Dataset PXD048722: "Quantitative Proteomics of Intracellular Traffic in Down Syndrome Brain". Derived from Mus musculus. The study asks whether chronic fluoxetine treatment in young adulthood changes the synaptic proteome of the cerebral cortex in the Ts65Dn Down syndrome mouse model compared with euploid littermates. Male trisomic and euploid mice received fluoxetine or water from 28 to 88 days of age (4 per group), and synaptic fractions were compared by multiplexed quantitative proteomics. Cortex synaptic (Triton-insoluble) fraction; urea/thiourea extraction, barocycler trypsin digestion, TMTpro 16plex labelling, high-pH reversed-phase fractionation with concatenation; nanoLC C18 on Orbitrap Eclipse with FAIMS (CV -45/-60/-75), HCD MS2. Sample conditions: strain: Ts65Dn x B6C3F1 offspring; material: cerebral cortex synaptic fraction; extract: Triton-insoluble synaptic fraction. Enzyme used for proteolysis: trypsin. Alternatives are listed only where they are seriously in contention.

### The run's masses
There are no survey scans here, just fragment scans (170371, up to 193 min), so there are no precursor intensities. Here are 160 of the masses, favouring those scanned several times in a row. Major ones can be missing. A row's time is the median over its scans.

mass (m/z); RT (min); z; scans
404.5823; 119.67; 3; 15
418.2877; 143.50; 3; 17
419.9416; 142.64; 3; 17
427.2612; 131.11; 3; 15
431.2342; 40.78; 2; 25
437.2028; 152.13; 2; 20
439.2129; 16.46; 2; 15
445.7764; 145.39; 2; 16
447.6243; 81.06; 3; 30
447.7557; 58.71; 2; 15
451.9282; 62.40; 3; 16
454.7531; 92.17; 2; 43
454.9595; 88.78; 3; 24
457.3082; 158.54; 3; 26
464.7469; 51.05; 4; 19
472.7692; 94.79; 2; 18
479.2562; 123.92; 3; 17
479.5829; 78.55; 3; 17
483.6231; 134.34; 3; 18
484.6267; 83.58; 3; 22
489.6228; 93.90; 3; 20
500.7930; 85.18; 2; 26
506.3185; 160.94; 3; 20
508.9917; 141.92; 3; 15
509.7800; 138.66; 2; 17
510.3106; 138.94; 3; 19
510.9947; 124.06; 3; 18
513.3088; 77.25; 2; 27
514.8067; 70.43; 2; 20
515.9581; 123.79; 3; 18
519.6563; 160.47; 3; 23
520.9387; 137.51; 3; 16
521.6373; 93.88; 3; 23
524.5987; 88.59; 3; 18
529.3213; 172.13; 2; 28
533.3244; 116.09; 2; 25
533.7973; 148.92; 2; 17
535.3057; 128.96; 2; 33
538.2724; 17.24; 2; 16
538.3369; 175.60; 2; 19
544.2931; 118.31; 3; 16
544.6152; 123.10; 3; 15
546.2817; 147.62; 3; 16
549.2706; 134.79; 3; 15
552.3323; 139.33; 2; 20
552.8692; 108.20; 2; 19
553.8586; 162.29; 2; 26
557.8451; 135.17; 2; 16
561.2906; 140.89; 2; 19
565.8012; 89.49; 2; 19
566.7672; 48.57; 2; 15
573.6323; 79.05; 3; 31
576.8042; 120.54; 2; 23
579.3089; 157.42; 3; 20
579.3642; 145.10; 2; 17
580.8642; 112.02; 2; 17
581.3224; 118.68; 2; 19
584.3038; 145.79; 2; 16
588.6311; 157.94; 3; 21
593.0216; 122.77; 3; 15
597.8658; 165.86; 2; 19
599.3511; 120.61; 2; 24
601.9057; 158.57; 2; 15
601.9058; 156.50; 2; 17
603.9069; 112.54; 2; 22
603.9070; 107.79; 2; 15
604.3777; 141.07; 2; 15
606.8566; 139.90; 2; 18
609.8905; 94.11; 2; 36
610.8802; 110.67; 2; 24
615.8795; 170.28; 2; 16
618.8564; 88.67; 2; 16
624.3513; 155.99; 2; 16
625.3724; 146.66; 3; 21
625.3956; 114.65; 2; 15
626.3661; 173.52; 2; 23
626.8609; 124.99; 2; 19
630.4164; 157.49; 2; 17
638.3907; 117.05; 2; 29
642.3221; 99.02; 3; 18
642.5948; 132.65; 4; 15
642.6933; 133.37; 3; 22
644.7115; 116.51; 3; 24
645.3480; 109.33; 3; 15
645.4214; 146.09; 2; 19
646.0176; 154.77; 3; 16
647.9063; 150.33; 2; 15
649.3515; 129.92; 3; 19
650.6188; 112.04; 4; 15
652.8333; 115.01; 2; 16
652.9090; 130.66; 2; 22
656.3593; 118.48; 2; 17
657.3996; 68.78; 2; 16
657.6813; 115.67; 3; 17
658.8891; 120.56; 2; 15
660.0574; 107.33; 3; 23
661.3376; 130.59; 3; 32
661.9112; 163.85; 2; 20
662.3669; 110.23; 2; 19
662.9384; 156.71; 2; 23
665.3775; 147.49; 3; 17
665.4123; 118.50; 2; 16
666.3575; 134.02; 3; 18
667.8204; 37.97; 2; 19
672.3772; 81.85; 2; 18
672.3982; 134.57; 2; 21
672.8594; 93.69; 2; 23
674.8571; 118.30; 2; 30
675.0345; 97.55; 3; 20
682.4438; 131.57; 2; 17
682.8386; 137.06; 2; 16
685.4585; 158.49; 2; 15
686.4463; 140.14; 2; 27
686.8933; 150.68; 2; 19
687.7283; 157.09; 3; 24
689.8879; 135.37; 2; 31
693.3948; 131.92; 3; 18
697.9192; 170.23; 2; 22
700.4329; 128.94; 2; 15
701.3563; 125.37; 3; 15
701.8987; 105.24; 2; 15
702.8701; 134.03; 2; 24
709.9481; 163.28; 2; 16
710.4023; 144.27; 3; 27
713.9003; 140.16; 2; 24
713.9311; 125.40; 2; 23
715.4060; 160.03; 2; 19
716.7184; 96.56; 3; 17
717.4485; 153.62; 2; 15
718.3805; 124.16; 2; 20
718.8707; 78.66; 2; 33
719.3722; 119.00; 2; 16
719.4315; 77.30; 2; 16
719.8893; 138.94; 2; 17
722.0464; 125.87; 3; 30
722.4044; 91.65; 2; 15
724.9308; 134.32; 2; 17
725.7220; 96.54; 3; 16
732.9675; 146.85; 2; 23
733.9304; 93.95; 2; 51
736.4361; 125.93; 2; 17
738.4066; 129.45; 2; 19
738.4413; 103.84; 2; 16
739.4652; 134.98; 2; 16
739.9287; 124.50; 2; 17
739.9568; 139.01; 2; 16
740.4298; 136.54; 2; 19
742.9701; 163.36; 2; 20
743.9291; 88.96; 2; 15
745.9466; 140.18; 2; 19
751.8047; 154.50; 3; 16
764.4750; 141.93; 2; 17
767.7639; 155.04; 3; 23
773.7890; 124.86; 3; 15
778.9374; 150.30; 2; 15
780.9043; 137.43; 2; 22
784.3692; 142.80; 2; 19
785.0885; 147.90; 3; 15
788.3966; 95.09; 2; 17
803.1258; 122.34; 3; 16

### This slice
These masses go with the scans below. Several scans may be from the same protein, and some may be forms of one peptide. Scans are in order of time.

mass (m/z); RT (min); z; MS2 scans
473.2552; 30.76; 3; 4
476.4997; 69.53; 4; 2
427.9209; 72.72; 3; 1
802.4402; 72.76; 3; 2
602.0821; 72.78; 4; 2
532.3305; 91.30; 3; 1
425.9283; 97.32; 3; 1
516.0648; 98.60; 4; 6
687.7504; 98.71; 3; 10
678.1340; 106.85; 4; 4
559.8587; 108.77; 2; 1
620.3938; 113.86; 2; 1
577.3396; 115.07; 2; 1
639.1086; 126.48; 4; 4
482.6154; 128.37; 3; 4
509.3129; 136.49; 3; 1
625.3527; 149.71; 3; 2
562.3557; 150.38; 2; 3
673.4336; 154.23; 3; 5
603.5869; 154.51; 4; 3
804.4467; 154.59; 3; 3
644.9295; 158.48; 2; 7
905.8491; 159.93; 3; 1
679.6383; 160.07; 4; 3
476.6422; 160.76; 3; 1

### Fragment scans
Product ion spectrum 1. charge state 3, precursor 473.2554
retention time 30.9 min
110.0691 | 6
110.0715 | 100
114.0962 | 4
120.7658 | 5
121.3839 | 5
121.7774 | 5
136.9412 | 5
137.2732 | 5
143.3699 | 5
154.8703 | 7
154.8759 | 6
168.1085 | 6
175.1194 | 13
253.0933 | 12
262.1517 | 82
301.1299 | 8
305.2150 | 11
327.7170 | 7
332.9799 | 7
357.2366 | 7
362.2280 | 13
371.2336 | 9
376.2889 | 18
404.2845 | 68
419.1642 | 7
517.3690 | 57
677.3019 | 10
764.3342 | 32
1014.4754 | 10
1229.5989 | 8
Peaks accounted for: 175.1194 y1 +R, 262.1517 y2 +S, 677.3019 y5 +YHD, 764.3342 y6 +S, 1014.4754 y8 +LH, 404.2845 b1 +[+304.2071]-V, 517.3690 b2 +L, 327.7170 b3(2+) +H, 371.2336 b4(2+) +S, 362.2280 b4-18(2+), 376.2889 a1, 253.0933 int. HD, 301.1299 int. YH, 110.0715 immonium H, 305.2150 tag ion
Top candidate: [+304.2071]-VLHSYHDSR
Confidence: 0.99
Next best: -

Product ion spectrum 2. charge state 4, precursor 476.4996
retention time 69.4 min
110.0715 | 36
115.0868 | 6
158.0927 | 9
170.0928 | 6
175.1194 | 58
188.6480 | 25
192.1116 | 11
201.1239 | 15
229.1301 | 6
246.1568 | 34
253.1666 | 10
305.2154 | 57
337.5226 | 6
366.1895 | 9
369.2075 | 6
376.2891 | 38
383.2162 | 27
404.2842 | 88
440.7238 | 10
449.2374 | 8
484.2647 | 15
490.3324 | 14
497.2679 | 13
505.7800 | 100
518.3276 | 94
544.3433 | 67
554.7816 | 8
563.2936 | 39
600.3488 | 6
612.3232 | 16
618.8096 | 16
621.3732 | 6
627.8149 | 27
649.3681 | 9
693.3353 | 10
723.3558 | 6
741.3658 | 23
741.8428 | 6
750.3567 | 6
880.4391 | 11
Peaks accounted for: 175.1194 y1 +R, 246.1568 y2 +A, 383.2162 y3 +H, 192.1116 y3(2+), 484.2647 y4 +T, 612.3232 y5 +Q, 741.3658 y6 +E, 449.2374 y7(2+) +R, 505.7800 y8(2+) +L, 337.5226 y8(3+), 563.2936 y9(2+) +D, 627.8149 y10(2+) +E, 693.3353 y11(2+) +M, 750.3567 y12(2+) +N, 404.2842 b1 +[+304.2071]-V, 518.3276 b2 +N, 649.3681 b3 +M, 158.0927 y1-17, 229.1301 y2-17, 366.1895 y3-17, 723.3558 y6-18, 880.4391 y7-17, 440.7238 y7-17(2+), 497.2679 y8-17(2+), 554.7816 y9-17(2+), 618.8096 y10-18(2+), 741.8428 y12-17(2+), 376.2891 a1, 490.3324 a2, 621.3732 a3, 110.0715 immonium H, 305.2154 tag ion
Top candidate: [+304.2071]-VNMEDLREQTHAR
Confidence: 0.99
Next best: -

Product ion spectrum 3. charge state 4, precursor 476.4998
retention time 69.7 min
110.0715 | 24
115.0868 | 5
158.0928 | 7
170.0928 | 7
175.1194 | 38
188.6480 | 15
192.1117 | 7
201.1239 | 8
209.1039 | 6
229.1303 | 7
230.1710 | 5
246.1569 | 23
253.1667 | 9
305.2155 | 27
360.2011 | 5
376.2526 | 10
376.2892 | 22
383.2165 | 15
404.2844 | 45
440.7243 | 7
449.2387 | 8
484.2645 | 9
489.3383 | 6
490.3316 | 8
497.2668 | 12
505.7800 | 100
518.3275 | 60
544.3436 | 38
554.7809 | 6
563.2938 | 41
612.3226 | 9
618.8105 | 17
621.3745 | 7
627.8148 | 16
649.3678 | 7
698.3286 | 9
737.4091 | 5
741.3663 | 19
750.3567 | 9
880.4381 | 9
The same precursor as scan 2 and at about the same time. Recurring here: that scan's y4, y5, y6, y7(2+), y8(2+), y9(2+), y10(2+) and y12(2+).
Peaks accounted for: 175.1194 y1 +R, 246.1569 y2 +A, 383.2165 y3 +H, 192.1117 y3(2+), 484.2645 y4 +T, 612.3226 y5 +Q, 741.3663 y6 +E, 449.2387 y7(2+) +R, 505.7800 y8(2+) +L, 563.2938 y9(2+) +D, 627.8148 y10(2+) +E, 750.3567 y12(2+) +NM, 404.2844 b1 +[+304.2071]-V, 518.3275 b2 +N, 649.3678 b3 +M, 158.0928 y1-17, 229.1303 y2-17, 880.4381 y7-17, 440.7243 y7-17(2+), 497.2668 y8-17(2+), 554.7809 y9-17(2+), 618.8105 y10-18(2+), 376.2892 a1, 490.3316 a2, 621.3745 a3, 209.1039 int. HA, 110.0715 immonium H, 305.2155 tag ion
Top candidate: [+304.2071]-VNMEDLREQTHAR
Confidence: 0.99
Next best: -

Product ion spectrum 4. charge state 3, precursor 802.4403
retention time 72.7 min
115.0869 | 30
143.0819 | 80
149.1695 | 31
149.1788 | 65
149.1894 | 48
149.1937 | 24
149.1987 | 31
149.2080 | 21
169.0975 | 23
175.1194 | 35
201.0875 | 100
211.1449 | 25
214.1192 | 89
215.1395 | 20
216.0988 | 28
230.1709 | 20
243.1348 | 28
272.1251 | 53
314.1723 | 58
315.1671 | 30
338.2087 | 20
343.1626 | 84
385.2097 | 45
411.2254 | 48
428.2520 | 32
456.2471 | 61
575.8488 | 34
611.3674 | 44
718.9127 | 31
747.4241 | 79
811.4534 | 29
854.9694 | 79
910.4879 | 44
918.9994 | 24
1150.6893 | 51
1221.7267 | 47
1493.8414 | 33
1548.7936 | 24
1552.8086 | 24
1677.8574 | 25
Peaks accounted for: 175.1194 y1 +R, 1150.6893 y8, 575.8488 y8(2+), 1221.7267 y9 +A, 611.3674 y9(2+), 718.9127 y11(2+) +SQ, 1493.8414 y12 +G, 747.4241 y12(2+), 811.4534 y13(2+) +Q, 854.9694 y14(2+) +S, 918.9994 y15(2+) +Q, 143.0819 b2 +AA, 214.1192 b3 +A, 343.1626 b4 +E, 456.2471 b5 +L, 910.4879 y15-17(2+), 115.0869 a2, 315.1671 a4, 428.2520 a5, 201.0875 int. AE, 215.1395 int. TL, 216.0988 int. QS, 243.1348 int. EL, 272.1251 int. AAE, 314.1723 int. AEL, 385.2097 int. AAEL
Top candidate: AAAELLQSQGSQAGGSQTLK[+304.2071]R
Confidence: 0.99
Next best: -

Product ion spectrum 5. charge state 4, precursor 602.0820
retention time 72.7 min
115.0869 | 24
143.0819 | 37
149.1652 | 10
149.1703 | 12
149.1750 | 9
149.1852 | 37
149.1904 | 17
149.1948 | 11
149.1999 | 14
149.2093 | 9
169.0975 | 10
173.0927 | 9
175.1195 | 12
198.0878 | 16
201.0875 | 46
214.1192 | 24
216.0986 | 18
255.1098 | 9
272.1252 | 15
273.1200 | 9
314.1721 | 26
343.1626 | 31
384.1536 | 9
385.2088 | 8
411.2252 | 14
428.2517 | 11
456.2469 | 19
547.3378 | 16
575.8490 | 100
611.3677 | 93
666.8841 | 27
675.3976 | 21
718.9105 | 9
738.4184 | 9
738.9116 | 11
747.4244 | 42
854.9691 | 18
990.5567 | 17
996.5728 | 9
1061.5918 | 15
The same neutral mass as scan 4, at another charge and at about the same time. Shared peaks include that scan's b4, b5, y1, y8(2+), y9(2+), y11(2+), y12(2+) and y14(2+).
Peaks accounted for: 175.1195 y1 +R, 547.3378 y7(2+), 575.8490 y8(2+) +G, 611.3677 y9(2+) +A, 675.3976 y10(2+) +Q, 718.9105 y11(2+) +S, 747.4244 y12(2+) +G, 854.9691 y14(2+) +SQ, 143.0819 b2 +AA, 214.1192 b3 +A, 343.1626 b4 +E, 456.2469 b5 +L, 666.8841 y10-17(2+), 738.4184 y12-18(2+), 738.9116 y12-17(2+), 115.0869 a2, 428.2517 a5, 173.0927 int. AE-28, 198.0878 int. QS-18, 201.0875 int. AE, 216.0986 int. QS, 255.1098 int. SQG-18, 272.1252 int. AAE, 273.1200 int. SQG, 314.1721 int. AEL, 385.2088 int. AAEL
Top candidate: AAAELLQSQGSQAGGSQTLK[+304.2071]R
Confidence: 0.99
Next best: -

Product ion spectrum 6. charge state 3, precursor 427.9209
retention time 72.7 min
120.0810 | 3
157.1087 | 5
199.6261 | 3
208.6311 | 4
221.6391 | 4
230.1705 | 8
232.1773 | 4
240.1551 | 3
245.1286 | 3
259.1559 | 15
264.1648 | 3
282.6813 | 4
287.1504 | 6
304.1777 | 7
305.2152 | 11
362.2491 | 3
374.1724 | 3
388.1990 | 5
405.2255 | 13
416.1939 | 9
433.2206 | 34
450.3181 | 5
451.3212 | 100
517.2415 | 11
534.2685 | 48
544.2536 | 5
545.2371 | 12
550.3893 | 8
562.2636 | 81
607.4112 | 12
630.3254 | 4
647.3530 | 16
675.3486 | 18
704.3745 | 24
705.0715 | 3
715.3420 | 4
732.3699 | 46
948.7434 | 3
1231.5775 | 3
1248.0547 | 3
Peaks accounted for: 451.3212 y1 +K[+304.2071], 550.3893 y2 +V, 607.4112 y3 +G, 304.1777 b2 +RF, 433.2206 b3 +E, 562.2636 b4 +E, 675.3486 b5 +L, 732.3699 b6 +G, 287.1504 b2-17, 416.1939 b3-17, 544.2536 b4-18, 545.2371 b4-17, 715.3420 b6-17, 405.2255 a3, 534.2685 a4, 647.3530 a5, 704.3745 a6, 120.0810 immonium F, 305.2152 tag ion
Top candidate: RFEELGVK[+304.2071]
Confidence: 0.99
Next best: -

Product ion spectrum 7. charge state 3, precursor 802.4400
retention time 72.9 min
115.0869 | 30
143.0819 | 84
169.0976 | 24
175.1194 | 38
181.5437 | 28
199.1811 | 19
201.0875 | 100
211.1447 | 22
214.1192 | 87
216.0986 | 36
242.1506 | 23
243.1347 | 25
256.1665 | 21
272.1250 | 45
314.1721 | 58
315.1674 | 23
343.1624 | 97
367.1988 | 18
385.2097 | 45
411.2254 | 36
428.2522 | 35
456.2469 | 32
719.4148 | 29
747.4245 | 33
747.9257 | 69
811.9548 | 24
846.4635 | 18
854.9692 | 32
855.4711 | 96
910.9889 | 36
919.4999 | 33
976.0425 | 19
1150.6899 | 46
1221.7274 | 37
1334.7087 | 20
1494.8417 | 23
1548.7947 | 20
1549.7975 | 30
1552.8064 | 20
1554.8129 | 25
The same neutral mass as scan 5, at another charge and at about the same time. The peaks in common include that scan's b2, b3, b4, b5, y1, y12(2+) and y14(2+).
Peaks accounted for: 175.1194 y1 +R, 1150.6899 y8, 1221.7274 y9 +A, 747.4245 y12(2+) +GSQ, 854.9692 y14(2+) +SQ, 143.0819 b2 +AA, 214.1192 b3 +A, 343.1624 b4 +E, 456.2469 b5 +L, 846.4635 y14-17(2+), 115.0869 a2, 315.1674 a4, 428.2522 a5, 272.1250 int. AAE, 314.1721 int. AEL, 385.2097 int. AAEL
Top candidate: AAAELLQSQGSQAGGSQTLK[+304.2071]R
Confidence: 0.90
Next best: -

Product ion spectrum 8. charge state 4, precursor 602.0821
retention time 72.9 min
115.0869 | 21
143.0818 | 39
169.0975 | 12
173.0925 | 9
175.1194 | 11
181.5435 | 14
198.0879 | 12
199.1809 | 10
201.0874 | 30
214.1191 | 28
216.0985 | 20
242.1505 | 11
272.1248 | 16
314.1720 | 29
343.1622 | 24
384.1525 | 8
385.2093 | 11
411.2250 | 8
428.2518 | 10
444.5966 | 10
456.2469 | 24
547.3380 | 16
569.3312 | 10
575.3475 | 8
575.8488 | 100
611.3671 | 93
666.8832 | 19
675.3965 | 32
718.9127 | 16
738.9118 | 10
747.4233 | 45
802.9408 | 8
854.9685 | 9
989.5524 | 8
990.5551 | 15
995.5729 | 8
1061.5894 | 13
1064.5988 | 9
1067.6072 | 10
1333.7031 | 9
Same neutral mass as scan 4, at another charge and at about the same time. The peaks in common include that scan's b4, b5, y1, y8(2+), y9(2+), y11(2+), y12(2+) and y14(2+).
Peaks accounted for: 175.1194 y1 +R, 547.3380 y7(2+), 575.8488 y8(2+) +G, 611.3671 y9(2+) +A, 675.3965 y10(2+) +Q, 718.9127 y11(2+) +S, 747.4233 y12(2+) +G, 854.9685 y14(2+) +SQ, 143.0818 b2 +AA, 214.1191 b3 +A, 343.1622 b4 +E, 456.2469 b5 +L, 569.3312 b6 +L, 666.8832 y10-17(2+), 738.9118 y12-17(2+), 802.9408 y13-17(2+), 115.0869 a2, 428.2518 a5, 173.0925 int. AE-28, 198.0879 int. QS-18, 201.0874 int. AE, 216.0985 int. QS, 242.1505 int. LQ, 272.1248 int. AAE, 314.1720 int. AEL, 385.2093 int. AAEL
Top candidate: AAAELLQSQGSQAGGSQTLK[+304.2071]R
Confidence: 0.99
Next best: -

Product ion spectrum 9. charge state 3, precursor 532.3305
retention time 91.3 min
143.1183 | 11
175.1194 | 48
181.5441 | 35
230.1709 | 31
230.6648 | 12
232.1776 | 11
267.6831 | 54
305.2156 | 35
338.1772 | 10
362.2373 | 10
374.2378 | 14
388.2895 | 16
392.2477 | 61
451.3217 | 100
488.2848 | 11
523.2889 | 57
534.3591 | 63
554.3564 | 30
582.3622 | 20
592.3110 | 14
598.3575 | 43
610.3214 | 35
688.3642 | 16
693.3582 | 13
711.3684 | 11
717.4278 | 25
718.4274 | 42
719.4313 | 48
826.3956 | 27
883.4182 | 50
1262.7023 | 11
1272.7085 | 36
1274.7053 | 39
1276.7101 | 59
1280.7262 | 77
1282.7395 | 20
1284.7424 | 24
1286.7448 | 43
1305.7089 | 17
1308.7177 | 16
Peaks accounted for: 175.1194 y1 +R, 488.2848 y4 +LAE, 688.3642 y6 +AE, 362.2373 b1 +[+304.2071]-G, 554.3564 b5(2+), 305.2156 tag ion
Top candidate: [+304.2071]-GLK[+304.2071]AELAER
Confidence: 0.90
Next best: -
Probable second peptide in the scan: [+304.2071]-SMSTDGLM[+15.9949]K[+304.2071] (3+, m/z 531.95): 451.3217 y1, 523.2889 b2, 598.3575 y2, 610.3214 b3, 711.3684 b4, 826.3956 b5, 883.4182 b6

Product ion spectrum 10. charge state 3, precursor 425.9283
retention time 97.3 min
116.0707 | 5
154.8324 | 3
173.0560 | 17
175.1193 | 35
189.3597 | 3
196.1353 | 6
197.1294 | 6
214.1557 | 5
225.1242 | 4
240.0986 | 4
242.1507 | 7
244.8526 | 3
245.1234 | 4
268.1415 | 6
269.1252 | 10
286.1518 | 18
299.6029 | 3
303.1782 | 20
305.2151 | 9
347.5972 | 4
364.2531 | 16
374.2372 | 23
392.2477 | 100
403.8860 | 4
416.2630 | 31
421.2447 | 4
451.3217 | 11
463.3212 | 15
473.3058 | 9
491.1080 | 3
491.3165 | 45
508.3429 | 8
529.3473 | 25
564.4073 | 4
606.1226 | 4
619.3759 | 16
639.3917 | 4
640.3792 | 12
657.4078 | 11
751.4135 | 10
Peaks accounted for: 175.1193 y1 +R, 303.1782 y2 +Q, 416.2630 y3 +I, 529.3473 y4 +L, 657.4078 y5 +Q, 392.2477 b1 +[+304.2071]-S, 491.3165 b2 +V, 619.3759 b3 +Q, 286.1518 y2-17, 640.3792 y5-17, 473.3058 b2-18, 364.2531 a1, 463.3212 a2, 214.1557 int. QL-28, 242.1507 int. QL, 305.2151 tag ion
Top candidate: [+304.2071]-SVQQLIQR
Confidence: 0.99
Next best: -

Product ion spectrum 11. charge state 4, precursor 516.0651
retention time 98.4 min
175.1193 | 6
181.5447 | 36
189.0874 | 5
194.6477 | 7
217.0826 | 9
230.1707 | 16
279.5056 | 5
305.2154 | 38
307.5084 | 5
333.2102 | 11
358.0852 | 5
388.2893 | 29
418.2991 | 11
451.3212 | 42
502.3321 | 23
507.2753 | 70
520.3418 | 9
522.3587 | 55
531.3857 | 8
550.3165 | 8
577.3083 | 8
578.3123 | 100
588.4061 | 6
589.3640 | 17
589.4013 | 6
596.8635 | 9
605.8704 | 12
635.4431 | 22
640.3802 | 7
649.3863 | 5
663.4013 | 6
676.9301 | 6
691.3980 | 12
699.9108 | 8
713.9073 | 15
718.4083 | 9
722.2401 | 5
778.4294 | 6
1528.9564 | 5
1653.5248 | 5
Peaks accounted for: 451.3212 y1 +K[+304.2071], 522.3587 y2 +A, 635.4431 y3 +L, 507.2753 b2 +[+304.2071]-SD, 578.3123 b3 +A, 691.3980 b4 +I, 778.4294 b5 +S, 605.8704 b6(2+) +K[+304.2071], 649.3863 b7(2+) +S, 713.9073 b8(2+) +E, 676.9301 y7-18(2+), 596.8635 b6-18(2+), 640.3802 b7-18(2+), 550.3165 a3, 663.4013 a4, 189.0874 int. SE-28, 217.0826 int. SE, 502.3321 int. SK[+304.2071]-18, 520.3418 int. SK[+304.2071], 305.2154 tag ion
Top candidate: [+304.2071]-SDAISK[+304.2071]SELAK[+304.2071]
Confidence: 0.99
Next best: -

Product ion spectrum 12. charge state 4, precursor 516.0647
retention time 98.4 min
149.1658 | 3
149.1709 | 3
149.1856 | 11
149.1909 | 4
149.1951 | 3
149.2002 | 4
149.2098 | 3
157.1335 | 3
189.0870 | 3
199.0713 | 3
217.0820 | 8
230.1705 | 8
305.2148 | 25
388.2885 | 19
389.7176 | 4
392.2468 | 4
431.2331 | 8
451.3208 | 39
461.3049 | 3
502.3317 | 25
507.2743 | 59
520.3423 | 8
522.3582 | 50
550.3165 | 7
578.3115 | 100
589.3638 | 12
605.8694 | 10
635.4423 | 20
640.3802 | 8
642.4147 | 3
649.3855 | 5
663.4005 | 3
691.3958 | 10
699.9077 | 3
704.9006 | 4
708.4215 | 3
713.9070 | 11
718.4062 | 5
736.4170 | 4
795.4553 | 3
Same precursor as scan 11 and at about the same time. The peaks in common include scan 11's b3, b4, b6(2+), b7(2+), b8(2+), y1, y2 and y3.
Peaks accounted for: 451.3208 y1 +K[+304.2071], 522.3582 y2 +A, 635.4423 y3 +L, 642.4147 y6(2+) +K[+304.2071]SE, 392.2468 b1 +[+304.2071]-S, 507.2743 b2 +D, 578.3115 b3 +A, 691.3958 b4 +I, 605.8694 b6(2+) +SK[+304.2071], 649.3855 b7(2+) +S, 713.9070 b8(2+) +E, 640.3802 b7-18(2+), 704.9006 b8-18(2+), 550.3165 a3, 663.4005 a4, 189.0870 int. SE-28, 199.0713 int. SE-18, 217.0820 int. SE, 502.3317 int. SK[+304.2071]-18, 520.3423 int. SK[+304.2071], 736.4170 int. SK[+304.2071]SE, 305.2148 tag ion
Top candidate: [+304.2071]-SDAISK[+304.2071]SELAK[+304.2071]
Confidence: 0.99
Next best: -

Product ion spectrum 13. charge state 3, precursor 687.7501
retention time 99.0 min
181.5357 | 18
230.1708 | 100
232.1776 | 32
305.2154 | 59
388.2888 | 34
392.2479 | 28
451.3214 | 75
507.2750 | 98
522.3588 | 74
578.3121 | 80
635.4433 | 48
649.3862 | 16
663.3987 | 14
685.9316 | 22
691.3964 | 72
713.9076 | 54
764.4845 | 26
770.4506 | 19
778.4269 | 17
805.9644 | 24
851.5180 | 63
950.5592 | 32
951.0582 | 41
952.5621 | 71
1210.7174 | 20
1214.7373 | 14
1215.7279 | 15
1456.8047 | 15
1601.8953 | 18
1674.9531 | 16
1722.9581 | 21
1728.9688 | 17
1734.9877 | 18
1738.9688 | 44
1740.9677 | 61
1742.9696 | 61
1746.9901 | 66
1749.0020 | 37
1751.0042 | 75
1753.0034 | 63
The same neutral mass as scan 12, at another charge. Recurring here: that scan's b2, b3, b4, b7(2+), b8(2+), y1, y2 and y3.
Peaks accounted for: 451.3214 y1 +K[+304.2071], 522.3588 y2 +A, 635.4433 y3 +L, 764.4845 y4 +E, 851.5180 y5 +S, 685.9316 y7(2+) +SK[+304.2071], 392.2479 b1 +[+304.2071]-S, 507.2750 b2 +D, 578.3121 b3 +A, 691.3964 b4 +I, 778.4269 b5 +S, 649.3862 b7(2+) +K[+304.2071]S, 713.9076 b8(2+) +E, 770.4506 b9(2+) +L, 805.9644 b10(2+) +A, 663.3987 a4, 305.2154 tag ion
Top candidate: [+304.2071]-SDAISK[+304.2071]SELAK[+304.2071]
Confidence: 0.99
Next best: -

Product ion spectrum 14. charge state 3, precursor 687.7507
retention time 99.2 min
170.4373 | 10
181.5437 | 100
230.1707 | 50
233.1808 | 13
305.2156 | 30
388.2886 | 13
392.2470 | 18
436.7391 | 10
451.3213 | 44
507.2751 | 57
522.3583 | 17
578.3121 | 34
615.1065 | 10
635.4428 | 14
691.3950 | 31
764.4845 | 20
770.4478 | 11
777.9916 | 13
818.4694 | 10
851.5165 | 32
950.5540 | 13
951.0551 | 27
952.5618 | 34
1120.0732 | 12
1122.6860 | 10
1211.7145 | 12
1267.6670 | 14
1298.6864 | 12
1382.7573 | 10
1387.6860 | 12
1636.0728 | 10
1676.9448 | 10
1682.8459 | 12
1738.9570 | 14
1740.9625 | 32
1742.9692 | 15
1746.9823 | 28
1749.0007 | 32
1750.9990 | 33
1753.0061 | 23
Same neutral mass as scan 12, in a different charge state. The peaks in common include scan 12's b1, b2, b3, b4, y1, y2 and y3.
Peaks accounted for: 451.3213 y1 +K[+304.2071], 522.3583 y2 +A, 635.4428 y3 +L, 764.4845 y4 +E, 851.5165 y5 +S, 777.9916 y9(2+), 392.2470 b1 +[+304.2071]-S, 507.2751 b2 +D, 578.3121 b3 +A, 691.3950 b4 +I, 770.4478 b9(2+), 305.2156 tag ion
Top candidate: [+304.2071]-SDAISK[+304.2071]SELAK[+304.2071]
Confidence: 0.99
Next best: -

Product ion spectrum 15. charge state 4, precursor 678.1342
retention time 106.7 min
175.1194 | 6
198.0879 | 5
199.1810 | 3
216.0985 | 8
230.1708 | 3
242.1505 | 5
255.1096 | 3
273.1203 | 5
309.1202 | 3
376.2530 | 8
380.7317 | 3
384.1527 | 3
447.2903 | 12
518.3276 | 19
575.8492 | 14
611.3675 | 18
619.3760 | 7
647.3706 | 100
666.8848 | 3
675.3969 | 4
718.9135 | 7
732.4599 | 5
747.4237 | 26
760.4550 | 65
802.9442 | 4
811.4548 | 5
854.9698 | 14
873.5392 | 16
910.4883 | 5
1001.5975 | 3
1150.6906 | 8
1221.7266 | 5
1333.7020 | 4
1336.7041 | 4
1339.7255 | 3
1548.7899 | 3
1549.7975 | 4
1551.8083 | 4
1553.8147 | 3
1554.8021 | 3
Compared with scan 8, this peptide measures about 304.21 Da heavier. Shared peaks include that scan's y1, y8(2+), y9(2+), y10(2+), y11(2+), y12(2+) and y14(2+). Moved by the same mass: scan 8's b2 to 447.2903, b3 to 518.3276, b4 to 647.3706, b5 to 760.4550, b6 to 873.5392.
Peaks accounted for: 175.1194 y1 +R, 1150.6906 y8, 575.8492 y8(2+), 1221.7266 y9 +A, 611.3675 y9(2+), 675.3969 y10(2+) +Q, 718.9135 y11(2+) +S, 747.4237 y12(2+) +G, 811.4548 y13(2+) +Q, 854.9698 y14(2+) +S, 376.2530 b1 +[+304.2071]-A, 447.2903 b2 +A, 518.3276 b3 +A, 647.3706 b4 +E, 760.4550 b5 +L, 873.5392 b6 +L, 1001.5975 b7 +Q, 666.8848 y10-17(2+), 802.9442 y13-17(2+), 910.4883 y15-17(2+), 619.3760 a4, 732.4599 a5, 198.0879 int. QS-18, 216.0985 int. QS, 242.1505 int. LQ, 255.1096 int. SQG-18, 273.1203 int. SQG
Top candidate: [+304.2071]-AAAELLQSQGSQAGGSQTLK[+304.2071]R
Confidence: 0.99
Next best: -

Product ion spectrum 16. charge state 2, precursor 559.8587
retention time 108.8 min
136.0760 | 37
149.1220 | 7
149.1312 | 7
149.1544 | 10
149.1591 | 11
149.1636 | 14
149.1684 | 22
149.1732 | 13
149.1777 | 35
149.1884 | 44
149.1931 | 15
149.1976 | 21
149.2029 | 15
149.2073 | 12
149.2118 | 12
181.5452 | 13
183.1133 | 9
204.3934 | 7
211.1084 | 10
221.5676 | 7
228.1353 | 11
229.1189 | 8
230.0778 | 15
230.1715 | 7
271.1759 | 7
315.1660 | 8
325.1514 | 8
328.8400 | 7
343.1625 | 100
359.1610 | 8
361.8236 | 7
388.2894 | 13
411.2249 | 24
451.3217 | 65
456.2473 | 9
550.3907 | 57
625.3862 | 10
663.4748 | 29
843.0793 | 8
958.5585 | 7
Peaks accounted for: 451.3217 y1 +K[+304.2071], 550.3907 y2 +V, 663.4748 y3 +L, 228.1353 b2 +LN, 343.1625 b3 +D, 456.2473 b4 +L, 211.1084 b2-17, 325.1514 b3-18, 315.1660 a3, 229.1189 int. DL, 230.0778 int. ND
Top candidate: LNDLLVK[+304.2071]
Confidence: 0.50
Next best: INDLLVK[+304.2071], probability 0.50

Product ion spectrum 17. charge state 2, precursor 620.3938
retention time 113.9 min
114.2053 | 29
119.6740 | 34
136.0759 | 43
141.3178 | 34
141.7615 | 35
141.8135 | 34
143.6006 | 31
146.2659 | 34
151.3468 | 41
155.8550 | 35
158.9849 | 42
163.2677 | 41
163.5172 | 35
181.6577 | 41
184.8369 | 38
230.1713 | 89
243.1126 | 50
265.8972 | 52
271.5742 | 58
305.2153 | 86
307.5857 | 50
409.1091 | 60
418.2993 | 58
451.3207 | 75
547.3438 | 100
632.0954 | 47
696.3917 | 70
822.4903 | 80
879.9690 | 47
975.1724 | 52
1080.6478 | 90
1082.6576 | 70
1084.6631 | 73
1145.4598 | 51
Peaks accounted for: none made
Top candidate: no confident match

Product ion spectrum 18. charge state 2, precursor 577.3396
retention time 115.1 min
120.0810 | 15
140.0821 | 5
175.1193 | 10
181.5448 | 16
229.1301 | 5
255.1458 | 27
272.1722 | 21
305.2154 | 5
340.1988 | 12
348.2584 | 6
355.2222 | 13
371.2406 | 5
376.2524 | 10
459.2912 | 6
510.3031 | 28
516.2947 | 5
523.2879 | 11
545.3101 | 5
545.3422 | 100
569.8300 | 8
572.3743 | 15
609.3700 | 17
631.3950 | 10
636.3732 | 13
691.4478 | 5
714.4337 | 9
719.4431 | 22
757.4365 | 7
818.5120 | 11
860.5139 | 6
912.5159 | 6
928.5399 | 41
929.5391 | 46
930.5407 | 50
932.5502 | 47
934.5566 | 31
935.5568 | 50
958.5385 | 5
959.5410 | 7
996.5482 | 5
Peaks accounted for: 175.1193 y1 +R, 272.1722 y2 +P, 371.2406 y3 +V, 631.3950 y5 +LF, 376.2524 b1 +[+304.2071]-A, 523.2879 b2 +M[+15.9949], 636.3732 b3 +L, 255.1458 y2-17, 714.4337 y6-64, 459.2912 b2-64, 572.3743 b3-64, 719.4431 b4-64, 818.5120 b5-64, 348.2584 a1, 545.3422 p-64(2+), 120.0810 immonium F, 305.2154 tag ion
Top candidate: [+304.2071]-AM[+15.9949]LFVPR
Confidence: 0.99
Next best: -

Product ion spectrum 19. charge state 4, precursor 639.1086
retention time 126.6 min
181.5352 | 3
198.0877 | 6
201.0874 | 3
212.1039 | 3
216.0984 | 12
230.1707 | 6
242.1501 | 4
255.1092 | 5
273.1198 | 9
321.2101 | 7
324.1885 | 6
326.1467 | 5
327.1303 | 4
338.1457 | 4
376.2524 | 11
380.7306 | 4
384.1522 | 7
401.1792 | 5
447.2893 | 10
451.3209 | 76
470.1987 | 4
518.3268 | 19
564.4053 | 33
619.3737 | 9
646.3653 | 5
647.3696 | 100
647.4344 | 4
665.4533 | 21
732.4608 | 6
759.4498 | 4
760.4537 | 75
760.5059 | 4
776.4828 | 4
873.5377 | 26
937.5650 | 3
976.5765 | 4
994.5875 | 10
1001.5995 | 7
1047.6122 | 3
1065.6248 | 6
Against scan 15, the neutral mass is about 156.10 Da lighter. The peaks in common include scan 15's b1, b2, b3, b4, b5, b6 and b7. Moved by the same mass: that scan's y8 to 994.5875 (y7 here), y9 to 1065.6248 (y8 here).
Peaks accounted for: 451.3209 y1 +K[+304.2071], 564.4053 y2 +L, 665.4533 y3 +T, 937.5650 y6 +GSQ, 994.5875 y7 +G, 1065.6248 y8 +A, 376.2524 b1 +[+304.2071]-A, 447.2893 b2 +A, 518.3268 b3 +A, 647.3696 b4 +E, 760.4537 b5 +L, 873.5377 b6 +L, 1001.5995 b7 +Q, 776.4828 y4-17, 976.5765 y7-18, 1047.6122 y8-18, 619.3737 a4, 732.4608 a5, 198.0877 int. QS-18, 201.0874 int. AE, 216.0984 int. QS, 242.1501 int. LQ, 255.1092 int. SQG-18, 273.1198 int. SQG, 401.1792 int. QSQG
Top candidate: [+304.2071]-AAAELLQSQGSQAGGSQTLK[+304.2071]
Confidence: 0.99
Next best: -

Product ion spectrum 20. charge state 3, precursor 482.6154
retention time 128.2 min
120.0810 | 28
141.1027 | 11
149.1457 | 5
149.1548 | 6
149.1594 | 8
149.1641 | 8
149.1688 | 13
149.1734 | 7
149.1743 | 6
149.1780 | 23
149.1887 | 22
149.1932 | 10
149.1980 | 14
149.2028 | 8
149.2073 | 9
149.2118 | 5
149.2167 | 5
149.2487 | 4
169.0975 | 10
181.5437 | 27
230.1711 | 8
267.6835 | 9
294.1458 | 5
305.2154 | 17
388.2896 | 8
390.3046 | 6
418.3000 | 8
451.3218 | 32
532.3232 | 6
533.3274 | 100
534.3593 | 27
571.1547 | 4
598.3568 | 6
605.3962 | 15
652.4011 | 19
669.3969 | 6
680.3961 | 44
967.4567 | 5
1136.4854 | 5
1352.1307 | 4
Peaks accounted for: 451.3218 y1 +K[+304.2071], 598.3568 y2 +M[+15.9949], 669.3969 y3 +A, 418.3000 b1 +[+304.2071]-L, 533.3274 b2 +D, 680.3961 b3 +F, 534.3593 y2-64, 605.3962 y3-64, 390.3046 a1, 652.4011 a3, 141.1027 int. PA-28, 169.0975 int. PA, 120.0810 immonium F, 305.2154 tag ion
Top candidate: [+304.2071]-LDFPAM[+15.9949]K[+304.2071]
Confidence: 0.99
Next best: -

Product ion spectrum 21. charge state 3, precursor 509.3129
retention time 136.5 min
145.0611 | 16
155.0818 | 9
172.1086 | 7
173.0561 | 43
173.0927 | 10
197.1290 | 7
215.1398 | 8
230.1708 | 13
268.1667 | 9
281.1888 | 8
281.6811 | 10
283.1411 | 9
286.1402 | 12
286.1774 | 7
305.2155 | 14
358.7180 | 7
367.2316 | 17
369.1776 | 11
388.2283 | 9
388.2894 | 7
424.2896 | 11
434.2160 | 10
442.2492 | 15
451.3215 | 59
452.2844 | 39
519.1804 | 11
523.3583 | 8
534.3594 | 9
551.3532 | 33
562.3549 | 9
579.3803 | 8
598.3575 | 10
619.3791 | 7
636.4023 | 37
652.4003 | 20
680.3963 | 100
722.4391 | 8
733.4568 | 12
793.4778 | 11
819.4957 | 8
Peaks accounted for: 451.3215 y1 +K[+304.2071], 579.3803 y2 +Q, 636.4023 y3 +G, 733.4568 y4 +P, 367.2316 y4(2+), 452.2844 b1 +[+304.2071]-F, 551.3532 b2 +V, 680.3963 b3 +E, 793.4778 b4 +I, 562.3549 y2-17, 281.6811 y2-17(2+), 619.3791 y3-17, 358.7180 y4-17(2+), 424.2896 a1, 523.3583 a2, 652.4003 a3, 155.0818 int. PG, 268.1667 int. IPG, 283.1411 int. PGQ, 305.2155 tag ion
Top candidate: [+304.2071]-FVEIPGQK[+304.2071]
Confidence: 0.99
Next best: -

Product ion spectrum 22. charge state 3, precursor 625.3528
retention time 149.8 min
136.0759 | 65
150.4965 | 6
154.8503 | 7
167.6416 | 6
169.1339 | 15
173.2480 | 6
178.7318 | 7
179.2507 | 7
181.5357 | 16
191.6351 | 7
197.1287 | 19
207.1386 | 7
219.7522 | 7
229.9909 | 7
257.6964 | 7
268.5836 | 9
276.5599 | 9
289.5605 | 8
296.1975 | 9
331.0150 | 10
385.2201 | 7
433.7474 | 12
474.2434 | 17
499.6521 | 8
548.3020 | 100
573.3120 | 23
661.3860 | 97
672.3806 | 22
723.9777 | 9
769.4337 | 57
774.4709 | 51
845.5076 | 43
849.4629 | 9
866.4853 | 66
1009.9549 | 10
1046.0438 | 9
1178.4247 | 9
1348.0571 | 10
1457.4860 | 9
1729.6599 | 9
Peaks accounted for: 474.2434 y5, 573.3120 y6 +V, 672.3806 y7 +V, 769.4337 y8 +P, 385.2201 y8(2+), 866.4853 y9 +P, 433.7474 y9(2+), 548.3020 b3 +[+304.2071]-GAD, 661.3860 b4 +I, 774.4709 b5 +L, 845.5076 b6 +A, 849.4629 y9-17, 169.1339 int. PV-28, 197.1287 int. PV, 296.1975 int. PVV, 136.0759 immonium Y
Top candidate: [+304.2071]-GADILAYPPVVAGGNR
Confidence: 0.99
Next best: -

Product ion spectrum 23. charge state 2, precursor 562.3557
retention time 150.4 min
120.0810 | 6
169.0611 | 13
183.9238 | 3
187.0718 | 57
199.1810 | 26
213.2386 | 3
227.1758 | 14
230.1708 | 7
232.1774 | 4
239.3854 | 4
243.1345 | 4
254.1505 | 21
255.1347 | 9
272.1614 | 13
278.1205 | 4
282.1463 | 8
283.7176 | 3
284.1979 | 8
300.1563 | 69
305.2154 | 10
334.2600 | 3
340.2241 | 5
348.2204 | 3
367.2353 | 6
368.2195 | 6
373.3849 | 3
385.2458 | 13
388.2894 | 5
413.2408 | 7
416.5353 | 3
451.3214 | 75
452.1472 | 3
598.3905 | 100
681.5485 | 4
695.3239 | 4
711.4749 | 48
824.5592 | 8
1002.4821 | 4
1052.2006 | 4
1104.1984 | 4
Peaks accounted for: 451.3214 y1 +K[+304.2071], 598.3905 y2 +F, 711.4749 y3 +L, 824.5592 y4 +I, 187.0718 b2 +EG, 300.1563 b3 +I, 413.2408 b4 +I, 169.0611 b2-18, 282.1463 b3-18, 272.1614 a3, 385.2458 a4, 199.1810 int. II-28, 227.1758 int. II, 284.1979 int. GII, 120.0810 immonium F, 305.2154 tag ion
Top candidate: EGIILFK[+304.2071]
Confidence: 0.98
Next best: -

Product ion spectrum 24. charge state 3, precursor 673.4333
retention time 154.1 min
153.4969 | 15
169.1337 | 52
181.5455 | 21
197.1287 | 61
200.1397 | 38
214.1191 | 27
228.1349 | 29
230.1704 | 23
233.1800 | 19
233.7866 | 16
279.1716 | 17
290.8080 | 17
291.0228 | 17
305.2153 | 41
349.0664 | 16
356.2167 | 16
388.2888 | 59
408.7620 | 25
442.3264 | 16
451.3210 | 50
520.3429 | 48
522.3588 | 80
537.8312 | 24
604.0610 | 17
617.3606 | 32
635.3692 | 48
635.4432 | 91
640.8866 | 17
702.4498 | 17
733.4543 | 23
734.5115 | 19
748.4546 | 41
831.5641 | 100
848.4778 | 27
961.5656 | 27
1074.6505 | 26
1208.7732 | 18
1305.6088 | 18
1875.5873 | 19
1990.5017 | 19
Peaks accounted for: 451.3210 y1 +K[+304.2071], 522.3588 y2 +A, 635.4432 y3 +I, 734.5115 y4 +V, 831.5641 y5 +P, 748.4546 b4, 961.5656 b6 +VN, 1074.6505 b7 +I, 537.8312 b7(2+), 617.3606 int. DSK[+304.2071]-18, 635.3692 int. DSK[+304.2071], 733.4543 int. SK[+304.2071]VN, 305.2153 tag ion
Top candidate: LDSK[+304.2071]VNIIPVIAK[+304.2071]
Confidence: 0.99
Next best: -

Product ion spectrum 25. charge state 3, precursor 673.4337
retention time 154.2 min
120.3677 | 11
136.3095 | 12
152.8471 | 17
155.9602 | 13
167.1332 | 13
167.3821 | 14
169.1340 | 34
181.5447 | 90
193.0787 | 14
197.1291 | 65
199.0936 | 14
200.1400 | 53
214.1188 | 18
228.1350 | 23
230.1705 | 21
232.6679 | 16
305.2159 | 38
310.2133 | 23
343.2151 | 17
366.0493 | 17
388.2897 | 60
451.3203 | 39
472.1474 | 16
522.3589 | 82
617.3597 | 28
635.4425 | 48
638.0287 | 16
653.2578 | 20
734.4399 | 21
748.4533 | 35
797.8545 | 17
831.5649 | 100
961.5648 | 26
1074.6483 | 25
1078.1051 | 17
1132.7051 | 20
Same precursor as scan 24 and at about the same time. Recurring here: that scan's b4, b6, b7, y1, y2, y3 and y5.
Peaks accounted for: 451.3203 y1 +K[+304.2071], 522.3589 y2 +A, 635.4425 y3 +I, 831.5649 y5 +PV, 748.4533 b4, 961.5648 b6 +VN, 1074.6483 b7 +I, 310.2133 int. IPV, 734.4399 int. DSK[+304.2071]V, 305.2159 tag ion
Top candidate: LDSK[+304.2071]VNIIPVIAK[+304.2071]
Confidence: 0.99
Next best: -

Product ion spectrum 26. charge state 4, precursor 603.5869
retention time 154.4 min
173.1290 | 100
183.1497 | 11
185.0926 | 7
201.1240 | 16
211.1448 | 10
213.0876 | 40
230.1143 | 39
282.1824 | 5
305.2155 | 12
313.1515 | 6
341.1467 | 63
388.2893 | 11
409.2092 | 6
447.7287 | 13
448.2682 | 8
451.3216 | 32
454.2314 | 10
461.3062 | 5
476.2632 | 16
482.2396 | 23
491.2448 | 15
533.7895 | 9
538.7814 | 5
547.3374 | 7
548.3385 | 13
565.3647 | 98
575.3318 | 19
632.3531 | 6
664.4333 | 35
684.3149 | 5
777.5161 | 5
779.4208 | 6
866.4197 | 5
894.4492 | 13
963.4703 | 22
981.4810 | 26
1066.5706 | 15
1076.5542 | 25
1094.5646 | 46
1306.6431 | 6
Peaks accounted for: 451.3216 y1 +K[+304.2071], 565.3647 y2 +N, 664.4333 y3 +V, 777.5161 y4 +L, 201.1240 b2 +TV, 1094.5646 b11, 548.3385 y2-17, 1076.5542 b11-18, 538.7814 b11-18(2+), 173.1290 a2, 1066.5706 a11, 183.1497 int. PL-28, 185.0926 int. PD-28, 211.1448 int. PL, 213.0876 int. PD, 282.1824 int. PLA, 341.1467 int. PDQ, 454.2314 int. LPDQ, 476.2632 int. PLAGH, 575.3318 int. PLAGHV, 305.2155 tag ion
Top candidate: TVPLAGHVGFDSLPDQLVNK[+304.2071]
Confidence: 0.90
Next best: -

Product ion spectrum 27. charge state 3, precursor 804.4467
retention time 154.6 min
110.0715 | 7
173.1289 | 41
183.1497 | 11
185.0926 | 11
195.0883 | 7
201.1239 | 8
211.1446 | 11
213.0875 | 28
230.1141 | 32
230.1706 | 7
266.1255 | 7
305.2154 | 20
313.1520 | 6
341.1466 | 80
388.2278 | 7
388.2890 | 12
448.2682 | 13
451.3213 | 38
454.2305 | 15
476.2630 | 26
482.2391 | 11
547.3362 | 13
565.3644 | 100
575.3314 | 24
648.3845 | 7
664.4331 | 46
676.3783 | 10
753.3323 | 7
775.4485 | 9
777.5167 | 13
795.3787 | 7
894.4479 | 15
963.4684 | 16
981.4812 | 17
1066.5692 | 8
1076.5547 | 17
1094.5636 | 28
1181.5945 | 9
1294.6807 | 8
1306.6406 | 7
The same neutral mass as scan 26, in a different charge state and at about the same time. The peaks in common include that scan's b2, b11, y1, y2, y3 and y4.
Peaks accounted for: 451.3213 y1 +K[+304.2071], 565.3644 y2 +N, 664.4331 y3 +V, 777.5167 y4 +L, 201.1239 b2 +TV, 676.3783 b7, 775.4485 b8 +V, 388.2278 b8(2+), 1094.5636 b11 +GFD, 1181.5945 b12 +S, 1294.6807 b13 +L, 1076.5547 b11-18, 173.1289 a2, 648.3845 a7, 1066.5692 a11, 183.1497 int. PL-28, 185.0926 int. PD-28, 195.0883 int. GH, 211.1446 int. PL, 213.0875 int. PD, 266.1255 int. AGH, 341.1466 int. PDQ, 454.2305 int. LPDQ, 476.2630 int. PLAGH, 575.3314 int. PLAGHV, 110.0715 immonium H, 305.2154 tag ion
Top candidate: TVPLAGHVGFDSLPDQLVNK[+304.2071]
Confidence: 0.99
Next best: -

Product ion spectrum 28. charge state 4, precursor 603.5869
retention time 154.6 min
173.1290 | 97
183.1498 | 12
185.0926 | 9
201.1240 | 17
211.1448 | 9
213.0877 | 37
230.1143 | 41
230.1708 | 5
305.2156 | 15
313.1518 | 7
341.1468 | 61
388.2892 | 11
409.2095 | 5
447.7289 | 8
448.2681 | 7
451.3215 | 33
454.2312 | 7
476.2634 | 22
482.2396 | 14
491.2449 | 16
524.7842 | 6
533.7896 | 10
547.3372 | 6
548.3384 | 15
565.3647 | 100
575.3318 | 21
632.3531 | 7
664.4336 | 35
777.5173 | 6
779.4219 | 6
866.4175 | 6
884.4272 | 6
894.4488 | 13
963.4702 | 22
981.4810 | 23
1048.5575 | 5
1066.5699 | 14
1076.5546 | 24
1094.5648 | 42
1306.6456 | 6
Same precursor as scan 26 and at about the same time. Shared peaks include scan 26's b2, b11, y1, y2, y3 and y4.
Peaks accounted for: 451.3215 y1 +K[+304.2071], 565.3647 y2 +N, 664.4336 y3 +V, 777.5173 y4 +L, 201.1240 b2 +TV, 1094.5648 b11, 548.3384 y2-17, 1076.5546 b11-18, 173.1290 a2, 1066.5699 a11, 183.1498 int. PL-28, 185.0926 int. PD-28, 211.1448 int. PL, 213.0877 int. PD, 341.1468 int. PDQ, 454.2312 int. LPDQ, 476.2634 int. PLAGH, 575.3318 int. PLAGHV, 305.2156 tag ion
Top candidate: TVPLAGHVGFDSLPDQLVNK[+304.2071]
Confidence: 0.90
Next best: -

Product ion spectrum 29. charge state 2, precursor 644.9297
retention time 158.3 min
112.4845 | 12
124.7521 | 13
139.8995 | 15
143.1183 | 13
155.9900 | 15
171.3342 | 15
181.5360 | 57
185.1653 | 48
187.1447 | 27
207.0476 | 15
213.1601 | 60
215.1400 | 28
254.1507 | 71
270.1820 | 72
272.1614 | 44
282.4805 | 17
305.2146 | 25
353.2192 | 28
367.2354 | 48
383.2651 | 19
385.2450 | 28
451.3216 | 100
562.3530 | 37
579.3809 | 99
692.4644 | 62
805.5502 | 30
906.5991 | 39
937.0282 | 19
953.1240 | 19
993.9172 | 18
Peaks accounted for: 451.3216 y1 +K[+304.2071], 579.3809 y2 +Q, 692.4644 y3 +L, 805.5502 y4 +L, 906.5991 y5 +T, 213.1601 b2 +VL, 270.1820 b3 +G, 383.2651 b4 +L, 562.3530 y2-17, 185.1653 a2, 187.1447 int. LT-28, 215.1400 int. LT, 254.1507 int. GLT-18, 272.1614 int. GLT, 385.2450 int. LGLT, 305.2146 tag ion
Top candidate: VLGLTLLQK[+304.2071]
Confidence: 0.99
Next best: -

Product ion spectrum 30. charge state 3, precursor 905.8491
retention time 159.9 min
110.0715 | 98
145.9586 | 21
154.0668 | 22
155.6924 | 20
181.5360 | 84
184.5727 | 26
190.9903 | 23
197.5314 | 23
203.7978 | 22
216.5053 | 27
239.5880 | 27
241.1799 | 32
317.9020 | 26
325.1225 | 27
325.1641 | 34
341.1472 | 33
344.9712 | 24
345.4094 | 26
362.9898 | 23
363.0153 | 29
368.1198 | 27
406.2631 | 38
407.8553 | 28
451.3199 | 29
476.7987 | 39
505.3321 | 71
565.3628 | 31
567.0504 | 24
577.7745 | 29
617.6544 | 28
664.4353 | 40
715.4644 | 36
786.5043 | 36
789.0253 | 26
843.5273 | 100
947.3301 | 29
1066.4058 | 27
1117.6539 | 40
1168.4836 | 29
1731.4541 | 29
Against scan 26, the neutral mass is about 304.21 Da heavier. Recurring here: scan 26's y1, y2 and y3. Shifted by that mass: that scan's b2 to 505.3321.
Peaks accounted for: 451.3199 y1 +K[+304.2071], 565.3628 y2 +N, 664.4353 y3 +V, 1117.6539 y7, 406.2631 b1 +[+304.2071]-T, 505.3321 b2 +V, 715.4644 b4 +PL, 786.5043 b5 +A, 843.5273 b6 +G, 341.1472 int. PDQ, 110.0715 immonium H
Top candidate: [+304.2071]-TVPLAGHVGFDSLPDQLVNK[+304.2071]
Confidence: 0.90
Next best: -

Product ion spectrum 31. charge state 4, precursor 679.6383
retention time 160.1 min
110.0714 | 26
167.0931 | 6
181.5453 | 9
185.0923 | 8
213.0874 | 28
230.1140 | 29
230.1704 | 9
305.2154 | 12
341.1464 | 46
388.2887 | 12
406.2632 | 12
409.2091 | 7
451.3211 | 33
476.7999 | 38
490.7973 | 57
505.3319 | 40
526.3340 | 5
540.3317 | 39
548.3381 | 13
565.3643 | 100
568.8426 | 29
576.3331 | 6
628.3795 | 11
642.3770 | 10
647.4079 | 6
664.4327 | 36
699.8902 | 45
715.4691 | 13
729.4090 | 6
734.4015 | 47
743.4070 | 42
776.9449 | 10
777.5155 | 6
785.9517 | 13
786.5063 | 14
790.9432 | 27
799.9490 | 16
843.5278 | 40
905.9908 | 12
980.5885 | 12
The same neutral mass as scan 30, in a different charge state and at about the same time. Recurring here: scan 30's b1, b2, b4, b5, b6, y1, y2 and y3.
Peaks accounted for: 451.3211 y1 +K[+304.2071], 565.3643 y2 +N, 664.4327 y3 +V, 777.5155 y4 +L, 406.2632 b1 +[+304.2071]-T, 505.3319 b2 +V, 715.4691 b4 +PL, 786.5063 b5 +A, 843.5278 b6 +G, 980.5885 b7 +H, 490.7973 b7(2+), 540.3317 b8(2+) +V, 568.8426 b9(2+) +G, 642.3770 b10(2+) +F, 699.8902 b11(2+) +D, 743.4070 b12(2+) +S, 799.9490 b13(2+) +L, 905.9908 b15(2+) +PD, 548.3381 y2-17, 647.4079 y3-17, 734.4015 b12-18(2+), 790.9432 b13-18(2+), 185.0923 int. PD-28, 213.0874 int. PD, 341.1464 int. PDQ, 110.0714 immonium H, 305.2154 tag ion
Top candidate: [+304.2071]-TVPLAGHVGFDSLPDQLVNK[+304.2071]
Confidence: 0.99
Next best: -

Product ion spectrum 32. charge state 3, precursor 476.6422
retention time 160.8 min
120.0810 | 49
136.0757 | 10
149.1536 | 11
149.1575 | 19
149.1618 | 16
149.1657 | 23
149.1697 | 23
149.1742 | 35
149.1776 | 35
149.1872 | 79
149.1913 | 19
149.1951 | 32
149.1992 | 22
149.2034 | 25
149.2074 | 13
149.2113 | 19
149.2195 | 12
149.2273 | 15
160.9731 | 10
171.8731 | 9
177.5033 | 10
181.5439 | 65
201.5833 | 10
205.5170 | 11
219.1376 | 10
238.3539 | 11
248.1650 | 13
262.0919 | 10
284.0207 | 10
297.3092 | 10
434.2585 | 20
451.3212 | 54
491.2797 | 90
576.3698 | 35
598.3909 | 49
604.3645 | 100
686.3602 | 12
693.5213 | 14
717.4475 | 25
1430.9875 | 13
Compared with scan 23, the neutral mass is about 304.21 Da heavier. The peaks in common include scan 23's y1 and y2. Shifted by that mass: that scan's b2 to 491.2797, b3 to 604.3645, b4 to 717.4475.
Peaks accounted for: 451.3212 y1 +K[+304.2071], 598.3909 y2 +F, 434.2585 b1 +[+304.2071]-E, 491.2797 b2 +G, 604.3645 b3 +I, 717.4475 b4 +I, 576.3698 a3, 120.0810 immonium F
Top candidate: [+304.2071]-EGIILFK[+304.2071]
Confidence: 0.99
Next best: -

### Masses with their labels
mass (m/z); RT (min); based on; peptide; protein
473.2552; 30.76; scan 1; [+304.2071]-VLHSYHDSR; Septin6
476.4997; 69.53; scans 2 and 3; [+304.2071]-VNMEDLREQTHAR; Septin6
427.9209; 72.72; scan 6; RFEELGVK[+304.2071]; Glo1
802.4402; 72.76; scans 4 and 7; AAAELLQSQGSQAGGSQTLK[+304.2071]R; Septin6
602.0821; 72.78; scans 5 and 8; AAAELLQSQGSQAGGSQTLK[+304.2071]R; Septin6
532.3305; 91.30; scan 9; [+304.2071]-GLK[+304.2071]AELAER; Hnrnpul1
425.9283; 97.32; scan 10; [+304.2071]-SVQQLIQR; Xpnpep3
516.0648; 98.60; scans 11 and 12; [+304.2071]-SDAISK[+304.2071]SELAK[+304.2071]; Septin6
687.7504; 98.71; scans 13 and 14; [+304.2071]-SDAISK[+304.2071]SELAK[+304.2071]; Septin6
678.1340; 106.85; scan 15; [+304.2071]-AAAELLQSQGSQAGGSQTLK[+304.2071]R; Septin6
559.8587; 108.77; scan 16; LNDLLVK[+304.2071] (I or L uncertain); Trap1 (or a close relative)
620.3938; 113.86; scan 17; unlabelled; -
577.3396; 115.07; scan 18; [+304.2071]-AM[+15.9949]LFVPR; Xpnpep3
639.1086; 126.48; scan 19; [+304.2071]-AAAELLQSQGSQAGGSQTLK[+304.2071]; Septin6
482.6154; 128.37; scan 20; [+304.2071]-LDFPAM[+15.9949]K[+304.2071]; Glo1
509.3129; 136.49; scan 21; [+304.2071]-FVEIPGQK[+304.2071]; Ssb
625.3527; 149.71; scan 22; [+304.2071]-GADILAYPPVVAGGNR; Xpnpep3
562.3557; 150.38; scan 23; EGIILFK[+304.2071]; Ssb
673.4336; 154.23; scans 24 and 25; LDSK[+304.2071]VNIIPVIAK[+304.2071]; Septin6
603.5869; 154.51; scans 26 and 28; TVPLAGHVGFDSLPDQLVNK[+304.2071]; Septin6
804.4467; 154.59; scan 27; TVPLAGHVGFDSLPDQLVNK[+304.2071]; Septin6
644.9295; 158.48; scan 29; VLGLTLLQK[+304.2071]; Glo1
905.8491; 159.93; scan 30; [+304.2071]-TVPLAGHVGFDSLPDQLVNK[+304.2071]; Septin6
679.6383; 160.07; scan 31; [+304.2071]-TVPLAGHVGFDSLPDQLVNK[+304.2071]; Septin6
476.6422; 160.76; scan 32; [+304.2071]-EGIILFK[+304.2071]; Ssb

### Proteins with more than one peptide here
- Scans 1, 2, 3, 4, 5, 7, 8, 11, 12, 13, 14, 15, 19, 24, 25, 26, 27, 28, 30 and 31: 7 peptides of Septin-6 (Septin6, Q9R1T4). These scans cover residues 16-35, 139-147, 173-196, 281-293 and 401-421 of its 434 residues.
- Scans 6, 20 and 29: 3 peptides of Lactoylglutathione lyase (Glo1, Q9CPU0). These scans cover residues 52-67 and 141-148 of its 184 residues.
- Scans 10, 18 and 22: 3 peptides of Xaa-Pro aminopeptidase 3 (Xpnpep3, B7ZMP1). These scans cover residues 149-155, 235-242 and 294-309 of its 506 residues.
- Scans 21, 23 and 32: 2 peptides of Lupus La protein homolog (Ssb, P32067). These scans cover residues 167-174 and 269-275 of its 415 residues.